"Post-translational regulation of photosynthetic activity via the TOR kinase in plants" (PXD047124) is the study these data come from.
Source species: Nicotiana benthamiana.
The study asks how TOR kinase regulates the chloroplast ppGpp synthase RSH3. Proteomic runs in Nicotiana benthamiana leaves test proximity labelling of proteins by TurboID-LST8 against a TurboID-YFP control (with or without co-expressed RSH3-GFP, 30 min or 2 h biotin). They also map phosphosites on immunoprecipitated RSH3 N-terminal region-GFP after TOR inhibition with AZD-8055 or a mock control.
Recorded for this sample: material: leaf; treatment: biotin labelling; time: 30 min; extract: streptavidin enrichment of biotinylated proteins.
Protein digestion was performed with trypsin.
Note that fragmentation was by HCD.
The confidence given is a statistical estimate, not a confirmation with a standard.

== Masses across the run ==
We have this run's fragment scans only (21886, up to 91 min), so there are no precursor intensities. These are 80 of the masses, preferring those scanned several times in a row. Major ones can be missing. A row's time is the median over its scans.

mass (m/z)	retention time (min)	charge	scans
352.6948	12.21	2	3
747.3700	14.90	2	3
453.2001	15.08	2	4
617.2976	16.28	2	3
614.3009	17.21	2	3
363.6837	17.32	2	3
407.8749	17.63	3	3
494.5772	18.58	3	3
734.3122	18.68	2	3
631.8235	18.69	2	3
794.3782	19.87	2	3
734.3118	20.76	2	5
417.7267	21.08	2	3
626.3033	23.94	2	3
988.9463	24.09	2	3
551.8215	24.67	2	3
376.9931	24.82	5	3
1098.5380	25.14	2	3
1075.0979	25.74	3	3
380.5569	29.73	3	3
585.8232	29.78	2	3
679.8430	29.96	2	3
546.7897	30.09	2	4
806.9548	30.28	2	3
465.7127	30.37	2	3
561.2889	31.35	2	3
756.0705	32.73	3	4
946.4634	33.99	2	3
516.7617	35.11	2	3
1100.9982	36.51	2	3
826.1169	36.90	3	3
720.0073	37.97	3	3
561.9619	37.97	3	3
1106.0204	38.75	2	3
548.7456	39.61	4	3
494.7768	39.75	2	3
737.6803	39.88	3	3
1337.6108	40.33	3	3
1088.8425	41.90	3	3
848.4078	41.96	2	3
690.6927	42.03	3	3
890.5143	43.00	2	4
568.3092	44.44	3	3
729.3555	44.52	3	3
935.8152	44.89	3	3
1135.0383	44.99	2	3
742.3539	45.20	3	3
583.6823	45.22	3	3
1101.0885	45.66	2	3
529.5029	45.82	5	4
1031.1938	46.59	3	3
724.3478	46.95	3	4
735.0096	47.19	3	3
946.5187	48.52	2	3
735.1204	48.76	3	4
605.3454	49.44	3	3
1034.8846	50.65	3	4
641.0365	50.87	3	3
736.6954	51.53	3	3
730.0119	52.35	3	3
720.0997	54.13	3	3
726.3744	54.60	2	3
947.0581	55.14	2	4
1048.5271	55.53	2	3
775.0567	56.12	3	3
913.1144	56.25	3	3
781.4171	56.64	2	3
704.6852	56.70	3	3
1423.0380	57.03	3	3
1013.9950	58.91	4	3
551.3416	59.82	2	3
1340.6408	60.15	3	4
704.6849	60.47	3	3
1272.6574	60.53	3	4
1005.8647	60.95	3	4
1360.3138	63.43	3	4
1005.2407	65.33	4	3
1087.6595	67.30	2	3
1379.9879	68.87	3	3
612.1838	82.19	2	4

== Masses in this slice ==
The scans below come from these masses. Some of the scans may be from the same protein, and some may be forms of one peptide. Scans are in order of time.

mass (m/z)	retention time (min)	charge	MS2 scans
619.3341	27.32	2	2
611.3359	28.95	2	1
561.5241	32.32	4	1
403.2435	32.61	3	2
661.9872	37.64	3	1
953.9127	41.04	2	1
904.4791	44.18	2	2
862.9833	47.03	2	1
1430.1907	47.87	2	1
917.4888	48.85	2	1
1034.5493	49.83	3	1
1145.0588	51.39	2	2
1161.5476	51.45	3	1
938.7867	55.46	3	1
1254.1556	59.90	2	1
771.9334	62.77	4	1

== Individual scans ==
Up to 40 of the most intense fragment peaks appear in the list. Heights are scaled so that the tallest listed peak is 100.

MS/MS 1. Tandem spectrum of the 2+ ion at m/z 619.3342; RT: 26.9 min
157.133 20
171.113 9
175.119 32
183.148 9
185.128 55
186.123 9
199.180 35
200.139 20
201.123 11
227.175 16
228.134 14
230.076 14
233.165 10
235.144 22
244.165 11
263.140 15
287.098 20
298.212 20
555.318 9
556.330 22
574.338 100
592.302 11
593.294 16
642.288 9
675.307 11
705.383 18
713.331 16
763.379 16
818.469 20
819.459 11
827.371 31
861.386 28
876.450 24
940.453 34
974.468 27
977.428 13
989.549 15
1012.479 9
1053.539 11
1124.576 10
Peptide: IAILNANYM[+15.9949]AK (confidence 0.99)
Source protein: Glycine cleavage system P protein (LOC107783010, A0A1S3Z4R3, Nicotiana tabacum)
Fragment assignments: 157.133: a2 | 185.128: b2 | 200.139: y2-H2O | 201.123: y2-NH3 | 298.212: b3 | 642.288: y5 | 713.331: y6 | 827.371: y7 | 876.450: y8-CH4SO | 940.453: y8 | 1053.539: y9 | 1124.576: y10

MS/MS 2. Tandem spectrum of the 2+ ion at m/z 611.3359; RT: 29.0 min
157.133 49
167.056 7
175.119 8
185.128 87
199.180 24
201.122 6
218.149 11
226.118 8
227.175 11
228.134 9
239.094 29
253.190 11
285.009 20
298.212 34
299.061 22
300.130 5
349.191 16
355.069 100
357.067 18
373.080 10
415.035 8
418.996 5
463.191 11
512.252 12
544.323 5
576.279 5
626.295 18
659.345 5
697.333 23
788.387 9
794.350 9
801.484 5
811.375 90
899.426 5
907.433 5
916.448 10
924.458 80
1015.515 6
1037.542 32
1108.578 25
Against scan 1, the neutral mass is about 16.00 Da lighter. Recurring here: scan 1's b2 and b3. Shifted by that mass: that scan's y5 to 626.295, y6 to 697.333, y7 to 811.375, y8 to 924.458, y9 to 1037.542.
Peptide: IAILNANYMAK (confidence 0.99)
Source protein: Glycine cleavage system P protein (LOC107783010, A0A1S3Z4R3, Nicotiana tabacum)
Fragment assignments: 157.133: a2 | 185.128: b2 | 199.180: internal IL-CO | 201.122: y2-NH3 | 218.149: y2 | 227.175: internal IL | 228.134: internal LN | 298.212: b3 | 300.130: internal NAN | 349.191: y3 | 463.191: internal NANY | 512.252: y4 | 626.295: y5 | 697.333: y6 | 794.350: y7-NH3 | 811.375: y7 | 907.433: y8-NH3 | 924.458: y8 | 1037.542: y9 | 1108.578: y10

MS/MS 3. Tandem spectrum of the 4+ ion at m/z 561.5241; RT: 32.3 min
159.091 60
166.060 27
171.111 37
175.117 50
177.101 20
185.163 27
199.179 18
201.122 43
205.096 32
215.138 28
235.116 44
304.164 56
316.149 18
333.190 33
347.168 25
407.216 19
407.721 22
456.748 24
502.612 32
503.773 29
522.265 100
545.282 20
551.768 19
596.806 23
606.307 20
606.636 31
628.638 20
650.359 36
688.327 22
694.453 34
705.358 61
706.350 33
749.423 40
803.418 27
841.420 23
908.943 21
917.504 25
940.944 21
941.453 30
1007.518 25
Peptide: GAPHPPSM[+15.9949]LM[+15.9949]ADAWVKPYSR (confidence 0.90)
Source protein: Glycine cleavage system P protein (LOC107783010, A0A1S3Z4R3, Nicotiana tabacum)
Fragment assignments: 159.091: imm W | 175.117: y1 | 503.773: y8 2+ | 522.265: y4 | 596.806: y10 2+ | 650.359: y5 | 749.423: y6 | 917.504: y7-H2O | 940.944: y16 2+ | 941.453: y16 2+ 13C

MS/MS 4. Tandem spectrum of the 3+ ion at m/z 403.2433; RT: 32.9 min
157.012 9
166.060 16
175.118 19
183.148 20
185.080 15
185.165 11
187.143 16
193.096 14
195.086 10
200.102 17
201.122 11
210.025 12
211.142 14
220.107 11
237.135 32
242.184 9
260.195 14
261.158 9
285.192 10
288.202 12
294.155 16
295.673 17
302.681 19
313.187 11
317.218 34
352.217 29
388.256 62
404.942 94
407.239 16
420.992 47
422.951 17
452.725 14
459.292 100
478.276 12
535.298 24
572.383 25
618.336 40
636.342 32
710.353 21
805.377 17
Peptide: VHGLAGTLAAGLK (confidence 0.99)
Source protein: Glycine cleavage system P protein (LOC107783010, A0A1S3Z4R3, Nicotiana tabacum)
Fragment assignments: 195.086: internal HG | 200.102: internal AAG | 237.135: b2 | 242.184: y2-H2O | 260.195: y2 | 294.155: b3 | 313.187: internal LAAG | 317.218: y3 | 388.256: y4 | 407.239: b4 | 459.292: y5 | 478.276: b5 | 535.298: b6 | 572.383: y6 | 618.336: b7-H2O | 636.342: b7

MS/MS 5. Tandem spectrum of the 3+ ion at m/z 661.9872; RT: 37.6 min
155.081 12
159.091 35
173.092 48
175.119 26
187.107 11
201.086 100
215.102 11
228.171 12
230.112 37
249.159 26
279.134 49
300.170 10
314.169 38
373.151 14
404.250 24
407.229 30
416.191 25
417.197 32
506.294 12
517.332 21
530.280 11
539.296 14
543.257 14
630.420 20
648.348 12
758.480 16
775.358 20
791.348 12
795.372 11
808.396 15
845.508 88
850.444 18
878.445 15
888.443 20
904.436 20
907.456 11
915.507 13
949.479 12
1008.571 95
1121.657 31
Peptide: GAPHPPSMLM[+15.9949]ADAWVKPY (confidence 0.50); GAPHPPSM[+15.9949]LMADAWVKPY (confidence 0.35)
Source protein: Glycine cleavage system P protein (LOC107783010, A0A1S3Z4R3, Nicotiana tabacum)
Fragment assignments (best match): 159.091: imm W | 279.134: y2 | 407.229: y3 | 506.294: y4 | 775.358: b8 | 878.445: y7 | 888.443: b9 | 949.479: y8

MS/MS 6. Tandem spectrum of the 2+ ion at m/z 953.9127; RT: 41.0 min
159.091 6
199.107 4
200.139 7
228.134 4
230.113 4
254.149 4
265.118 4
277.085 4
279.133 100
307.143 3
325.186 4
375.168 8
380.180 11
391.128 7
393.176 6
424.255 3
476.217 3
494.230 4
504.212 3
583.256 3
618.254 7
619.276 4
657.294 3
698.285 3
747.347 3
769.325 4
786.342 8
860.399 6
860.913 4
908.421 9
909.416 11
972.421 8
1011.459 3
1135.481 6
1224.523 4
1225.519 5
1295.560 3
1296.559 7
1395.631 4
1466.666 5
Peptide: NIM[+15.9949]ENPAWYTQYTPY (confidence 0.90)
Source protein: Glycine cleavage system P protein (LOC107783010, A0A1S3Z4R3, Nicotiana tabacum)
Fragment assignments: 159.091: imm W | 199.107: internal TP | 200.139: a2 | 228.134: b2 | 230.113: internal TQ | 265.118: internal YT | 277.085: internal M[+15.9949]E | 279.133: y2 | 375.168: b3 | 380.180: y3 | 391.128: internal M[+15.9949]EN | 393.176: internal YTQ | 476.217: a4 | 504.212: b4 | 618.254: b5 | 698.285: b6-NH3 | 747.347: internal PAWYTQ | 786.342: b7 | 908.421: b8-CH4SO | 972.421: b8 | 1135.481: b9

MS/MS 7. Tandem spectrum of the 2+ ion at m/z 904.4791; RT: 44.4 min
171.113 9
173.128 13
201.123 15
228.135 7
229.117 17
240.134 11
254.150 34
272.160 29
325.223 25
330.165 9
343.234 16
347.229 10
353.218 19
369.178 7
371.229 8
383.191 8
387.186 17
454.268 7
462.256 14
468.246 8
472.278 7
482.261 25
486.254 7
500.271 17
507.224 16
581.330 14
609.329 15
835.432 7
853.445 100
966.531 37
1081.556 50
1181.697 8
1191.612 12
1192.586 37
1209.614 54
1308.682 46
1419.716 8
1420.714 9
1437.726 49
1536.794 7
Peptide: LGTVEVQDLPFFDTVK (confidence 0.50); IGTVEVQDLPFFDTVK (confidence 0.50)
Source protein: Glycine cleavage system P protein (LOC107783010, A0A1S3Z4R3, Nicotiana tabacum)
Fragment assignments (best match): 171.113: b2 | 173.128: internal TV-CO | 201.123: internal TV | 228.135: internal VQ | 229.117: internal VE | 254.150: b3-H2O | 272.160: b3 | 330.165: internal TVE | 343.234: a4 | 347.229: y3 | 353.218: b4-H2O | 371.229: b4 | 387.186: internal GTVE | 462.256: y4 | 472.278: a5 | 482.261: b5-H2O | 500.271: b5 | 507.224: internal PFFD | 581.330: b6-H2O | 609.329: y5 | 835.432: y7-H2O | 853.445: y7 | 966.531: y8 | 1081.556: y9 | 1191.612: y10-H2O | 1192.586: y10-NH3 | 1209.614: y10 | 1308.682: y11 | 1419.716: y12-H2O | 1420.714: y12-H2O 13C | 1437.726: y12 | 1536.794: y13

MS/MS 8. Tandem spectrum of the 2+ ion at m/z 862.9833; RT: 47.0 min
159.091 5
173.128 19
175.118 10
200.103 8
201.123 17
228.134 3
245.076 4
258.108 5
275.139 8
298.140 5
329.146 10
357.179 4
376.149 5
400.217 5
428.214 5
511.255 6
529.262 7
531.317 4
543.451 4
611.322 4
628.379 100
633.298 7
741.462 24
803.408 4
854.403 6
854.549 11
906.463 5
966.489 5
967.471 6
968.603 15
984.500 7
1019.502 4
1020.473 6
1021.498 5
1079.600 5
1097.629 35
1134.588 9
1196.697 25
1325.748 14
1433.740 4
Peptide: SIAQEVENLIPSGLVR (confidence 0.99)
Source protein: Glycine cleavage system P protein (LOC107783010, A0A1S3Z4R3, Nicotiana tabacum)
Fragment assignments: 173.128: a2 | 175.118: y1 | 200.103: internal AQ | 201.123: b2 | 228.134: internal NL | 258.108: internal QE | 329.146: internal AQE | 357.179: internal QEV | 400.217: b4 | 428.214: internal AQEV | 511.255: b5-H2O | 529.262: b5 | 531.317: y5 | 628.379: y6 | 741.462: y7 | 854.403: b8-NH3 | 854.549: y8 | 966.489: b9-H2O | 967.471: b9-NH3 | 968.603: y9 | 984.500: b9 | 1097.629: y10 | 1196.697: y11 | 1325.748: y12

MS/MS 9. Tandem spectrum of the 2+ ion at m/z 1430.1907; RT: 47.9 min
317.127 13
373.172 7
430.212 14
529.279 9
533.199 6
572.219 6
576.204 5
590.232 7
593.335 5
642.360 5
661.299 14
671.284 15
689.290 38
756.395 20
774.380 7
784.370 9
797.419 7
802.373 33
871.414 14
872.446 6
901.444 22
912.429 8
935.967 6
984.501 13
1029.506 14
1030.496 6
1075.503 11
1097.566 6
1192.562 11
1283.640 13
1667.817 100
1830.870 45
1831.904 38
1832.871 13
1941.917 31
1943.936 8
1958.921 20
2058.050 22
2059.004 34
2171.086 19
Peptide: none found

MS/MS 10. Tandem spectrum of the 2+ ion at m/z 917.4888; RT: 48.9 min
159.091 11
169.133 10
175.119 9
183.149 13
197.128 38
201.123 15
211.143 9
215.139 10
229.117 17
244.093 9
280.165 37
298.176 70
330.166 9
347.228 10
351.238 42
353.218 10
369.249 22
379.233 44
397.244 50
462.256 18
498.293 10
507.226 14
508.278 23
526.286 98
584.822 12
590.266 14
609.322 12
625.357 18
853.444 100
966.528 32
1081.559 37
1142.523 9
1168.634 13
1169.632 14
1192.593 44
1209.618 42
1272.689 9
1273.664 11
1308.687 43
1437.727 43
Peptide: [+26.0157]-LGTVEVQDLPFFDTVK (confidence 0.45); [+26.0157]-IGTVEVQDLPFFDTVK (confidence 0.45)
Source protein: Glycine cleavage system P protein (LOC107783010, A0A1S3Z4R3, Nicotiana tabacum)
Fragment assignments (best match): 169.133: a2 | 183.149: internal LP-CO | 197.128: b2 | 201.123: internal TV | 211.143: internal LP | 229.117: internal VE | 244.093: internal QD | 280.165: b3-H2O | 298.176: b3 | 330.166: internal TVE | 347.228: y3 | 369.249: a4 | 379.233: b4-H2O | 397.244: b4 | 462.256: y4 | 498.293: a5 | 507.226: internal PFFD | 508.278: b5-H2O | 526.286: b5 | 609.322: y5 | 625.357: b6 | 853.444: y7 | 966.528: y8 | 1081.559: y9 | 1192.593: y10-NH3 | 1209.618: y10 | 1308.687: y11 | 1437.727: y12

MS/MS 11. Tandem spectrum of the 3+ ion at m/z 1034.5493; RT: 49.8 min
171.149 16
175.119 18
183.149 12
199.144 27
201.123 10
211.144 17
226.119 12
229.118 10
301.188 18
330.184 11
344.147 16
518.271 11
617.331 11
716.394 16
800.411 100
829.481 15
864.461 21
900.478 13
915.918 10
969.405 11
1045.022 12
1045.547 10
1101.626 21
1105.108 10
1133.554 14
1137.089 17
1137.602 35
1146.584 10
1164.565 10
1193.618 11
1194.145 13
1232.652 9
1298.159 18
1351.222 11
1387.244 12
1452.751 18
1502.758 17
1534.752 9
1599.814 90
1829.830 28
Peptide: VVMASDLLALTM[+15.9949]LKPPGEFGADIVVGSAQR (confidence 0.90)
Source protein: Glycine cleavage system P protein (LOC107783010, A0A1S3Z4R3, Nicotiana tabacum)
Fragment assignments: 171.149: a2 | 175.119: y1 | 199.144: b2 | 201.123: internal DL-CO | 229.118: internal DL | 330.184: b3 | 518.271: y5 | 617.331: y6 | 716.394: y7 | 800.411: y16 2+ | 829.481: y8 | 864.461: y17 2+ | 900.478: b9 | 1045.022: y20 2+ | 1137.089: b22 2+ | 1193.618: b23 2+ | 1351.222: y26 2+ | 1502.758: y15 | 1599.814: y16

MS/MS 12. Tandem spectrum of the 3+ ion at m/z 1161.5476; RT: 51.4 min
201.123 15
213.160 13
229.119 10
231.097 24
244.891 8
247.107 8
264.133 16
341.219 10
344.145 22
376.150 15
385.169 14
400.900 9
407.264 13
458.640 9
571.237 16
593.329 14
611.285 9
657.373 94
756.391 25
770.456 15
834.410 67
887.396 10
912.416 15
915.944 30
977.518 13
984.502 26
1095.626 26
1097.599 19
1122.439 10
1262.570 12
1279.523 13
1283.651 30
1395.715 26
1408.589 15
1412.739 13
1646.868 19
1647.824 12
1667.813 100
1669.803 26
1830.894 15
Peptide: DIDYKSGDVC[+57.0215]GVLVQYPGTEGEILDYGEFIK with an M+3 precursor (confidence 0.45); DIDYKSGDVC[+57.0215]GVLVQ[+0.9840]YPGTEGEILDYGEFIK with an M+2 precursor (confidence 0.45)
Source protein: Glycine cleavage system P protein (LOC107783010, A0A1S3Z4R3, Nicotiana tabacum)
Fragment assignments (best match): 201.123: a2 | 213.160: internal VL | 229.119: b2 | 231.097: internal TE | 341.219: internal LVQ | 344.145: b3 | 385.169: internal PGTE | 407.264: y3 | 571.237: internal PGTEGE | 593.329: y5 | 756.391: y6 | 834.410: y15 2+ | 915.944: y16 2+ | 984.502: y8 | 1283.651: y11 | 1667.813: y15 | 1830.894: y16

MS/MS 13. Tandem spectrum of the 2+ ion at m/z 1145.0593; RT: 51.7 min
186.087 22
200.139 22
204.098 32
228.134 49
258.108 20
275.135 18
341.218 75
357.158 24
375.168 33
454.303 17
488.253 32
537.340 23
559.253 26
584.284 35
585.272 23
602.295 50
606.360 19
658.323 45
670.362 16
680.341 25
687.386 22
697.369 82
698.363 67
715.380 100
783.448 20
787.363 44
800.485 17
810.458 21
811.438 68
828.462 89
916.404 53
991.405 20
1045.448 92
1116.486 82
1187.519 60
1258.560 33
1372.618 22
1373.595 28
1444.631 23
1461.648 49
Peptide: NLIC[+57.0215]TLLPVSQM[+15.9949]VEEEAAANA (confidence 0.90)
Source protein: Glycine cleavage system P protein (LOC107783010, A0A1S3Z4R3, Nicotiana tabacum)
Fragment assignments: 186.087: y2-H2O | 200.139: a2 | 204.098: y2 | 228.134: b2 | 258.108: y3-NH3 | 275.135: y3 | 341.218: b3 | 357.158: internal IC[+57.0215]T-H2O | 375.168: internal IC[+57.0215]T | 488.253: internal LIC[+57.0215]T | 559.253: internal PVSQM[+15.9949] | 584.284: b5-H2O | 585.272: b5-NH3 | 602.295: b5 | 658.323: internal PVSQM[+15.9949]V | 687.386: a6 | 697.369: b6-H2O | 715.380: b6 | 810.458: b7-H2O | 811.438: b7-NH3 | 828.462: b7 | 1444.631: y14-NH3 | 1461.648: y14

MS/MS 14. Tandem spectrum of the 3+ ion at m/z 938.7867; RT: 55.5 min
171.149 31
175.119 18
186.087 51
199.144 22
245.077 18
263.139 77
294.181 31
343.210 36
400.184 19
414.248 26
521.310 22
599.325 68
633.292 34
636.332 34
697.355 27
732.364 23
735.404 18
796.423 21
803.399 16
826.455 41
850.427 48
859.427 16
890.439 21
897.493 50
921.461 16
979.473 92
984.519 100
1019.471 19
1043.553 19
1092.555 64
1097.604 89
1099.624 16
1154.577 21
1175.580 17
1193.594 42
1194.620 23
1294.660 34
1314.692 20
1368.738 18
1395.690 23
Peptide: VVDS[+27.9949]NTITVAFDETTTLEDVDNLFK (confidence 0.30); VVDSNT[+27.9949]ITVAFDETTTLEDVDNLFK (confidence 0.25); VVDSNTIT[+27.9949]VAFDETTTLEDVDNLFK (confidence 0.20)
Source protein: Glycine cleavage system P protein (LOC107783010, A0A1S3Z4R3, Nicotiana tabacum), if the peptide is right
Fragment assignments (best match): 171.149: a2 | 199.144: b2 | 294.181: y2 | 521.310: y4 | 636.332: y5 | 735.404: y6 | 850.427: y7 | 979.473: y8 | 1092.555: y9 | 1175.580: b11 | 1193.594: y10 | 1294.660: y11 | 1395.690: y12

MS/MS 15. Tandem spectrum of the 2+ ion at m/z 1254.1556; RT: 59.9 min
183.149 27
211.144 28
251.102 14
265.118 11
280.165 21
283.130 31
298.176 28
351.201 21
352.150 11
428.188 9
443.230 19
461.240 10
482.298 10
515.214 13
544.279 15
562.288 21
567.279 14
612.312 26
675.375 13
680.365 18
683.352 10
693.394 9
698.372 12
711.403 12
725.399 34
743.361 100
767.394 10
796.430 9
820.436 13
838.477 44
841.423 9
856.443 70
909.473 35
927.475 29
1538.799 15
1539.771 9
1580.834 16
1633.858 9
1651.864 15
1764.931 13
Peptide: SEPLGTISAAPWGSALILPISYTY (confidence 0.90)
Source protein: Glycine cleavage system P protein (LOC107783010, A0A1S3Z4R3, Nicotiana tabacum)
Fragment assignments: 183.149: internal PL-CO | 211.144: internal PL | 251.102: internal SY | 265.118: y2-H2O | 280.165: internal PIS-H2O | 283.130: y2 | 298.176: internal PIS | 352.150: internal SYT | 428.188: y3-H2O | 461.240: internal PISY | 482.298: internal PLGTI | 515.214: y4-H2O | 562.288: internal PISYT | 567.279: b6-H2O | 612.312: internal PWGSAL | 680.365: b7-H2O | 698.372: b7 | 743.361: y6 | 767.394: b8-H2O | 856.443: b9 | 909.473: b10-H2O | 927.475: b10 | 1538.799: b16 | 1580.834: y14 | 1633.858: b17-H2O | 1651.864: b17 | 1764.931: b18

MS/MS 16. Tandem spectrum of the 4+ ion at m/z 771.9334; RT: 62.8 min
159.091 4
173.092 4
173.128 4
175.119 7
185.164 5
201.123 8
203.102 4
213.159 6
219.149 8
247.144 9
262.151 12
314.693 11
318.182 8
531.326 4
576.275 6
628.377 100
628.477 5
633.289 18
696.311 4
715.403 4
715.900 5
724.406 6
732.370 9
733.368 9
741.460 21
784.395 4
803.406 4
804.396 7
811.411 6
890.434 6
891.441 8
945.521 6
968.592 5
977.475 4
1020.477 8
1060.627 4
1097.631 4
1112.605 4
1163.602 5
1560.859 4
Compared with scan 8, the neutral mass is about 1359.75 Da heavier. Shared peaks include that scan's y1, y5, y6, y7, y9 and y10.
Peptide: VFALGKPVTFTAQSIAQEVENLIPSGLVR (confidence 0.90)
Source protein: Glycine cleavage system P protein (LOC107783010, A0A1S3Z4R3, Nicotiana tabacum)
Fragment assignments: 173.092: internal TA | 173.128: internal VT-CO | 175.119: y1 | 185.164: internal LV-CO | 201.123: internal VT | 213.159: internal LV | 219.149: a2 | 247.144: b2 | 314.693: y6 2+ | 318.182: b3 | 531.326: y5 | 628.377: y6 | 715.403: b14-H2O 2+ | 715.900: b14-H2O 2+ 13C | 724.406: b14 2+ | 741.460: y7 | 968.592: y9 | 1060.627: b10 | 1097.631: y10

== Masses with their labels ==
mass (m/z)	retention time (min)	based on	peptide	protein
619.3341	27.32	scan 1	IAILNANYM[+15.9949]AK	Glycine cleavage system P protein (A0A1S3Z4R3)
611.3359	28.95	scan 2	IAILNANYMAK	Glycine cleavage system P protein (A0A1S3Z4R3)
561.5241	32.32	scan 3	GAPHPPSM[+15.9949]LM[+15.9949]ADAWVKPYSR	Glycine cleavage system P protein (A0A1S3Z4R3)
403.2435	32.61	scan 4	VHGLAGTLAAGLK	Glycine cleavage system P protein (A0A1S3Z4R3)
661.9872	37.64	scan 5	GAPHPPSMLM[+15.9949]ADAWVKPY (site uncertain)	Glycine cleavage system P protein (A0A1S3Z4R3)
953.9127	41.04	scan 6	NIM[+15.9949]ENPAWYTQYTPY	Glycine cleavage system P protein (A0A1S3Z4R3)
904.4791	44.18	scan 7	LGTVEVQDLPFFDTVK (I or L uncertain)	Glycine cleavage system P protein (A0A1S3Z4R3)
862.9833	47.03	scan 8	SIAQEVENLIPSGLVR	Glycine cleavage system P protein (A0A1S3Z4R3)
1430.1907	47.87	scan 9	not assigned	-
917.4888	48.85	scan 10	[+26.0157]-LGTVEVQDLPFFDTVK (I or L uncertain)	Glycine cleavage system P protein (A0A1S3Z4R3)
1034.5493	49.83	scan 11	VVMASDLLALTM[+15.9949]LKPPGEFGADIVVGSAQR	Glycine cleavage system P protein (A0A1S3Z4R3)
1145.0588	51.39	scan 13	NLIC[+57.0215]TLLPVSQM[+15.9949]VEEEAAANA	Glycine cleavage system P protein (A0A1S3Z4R3)
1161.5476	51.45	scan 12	DIDYKSGDVC[+57.0215]GVLVQYPGTEGEILDYGEFIK with an M+3 precursor (uncertain)	Glycine cleavage system P protein (A0A1S3Z4R3)
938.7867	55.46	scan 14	VVDS[+27.9949]NTITVAFDETTTLEDVDNLFK (only a guess)	Glycine cleavage system P protein (A0A1S3Z4R3), if the peptide is right
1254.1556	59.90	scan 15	SEPLGTISAAPWGSALILPISYTY	Glycine cleavage system P protein (A0A1S3Z4R3)
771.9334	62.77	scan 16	VFALGKPVTFTAQSIAQEVENLIPSGLVR	Glycine cleavage system P protein (A0A1S3Z4R3)

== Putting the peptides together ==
- Scans 1, 2, 3, 4, 5, 6, 7, 8, 10, 11, 12, 13, 15 and 16: 12 peptides of Glycine cleavage system P protein (LOC107783010, A0A1S3Z4R3, Nicotiana tabacum). These scans cover residues 175-189, 278-308, 317-346, 438-450, 452-467, 514-542, 824-847, 862-872, 977-996 and 1026-1046 of its 1046 residues. Scan 14 may belong here too.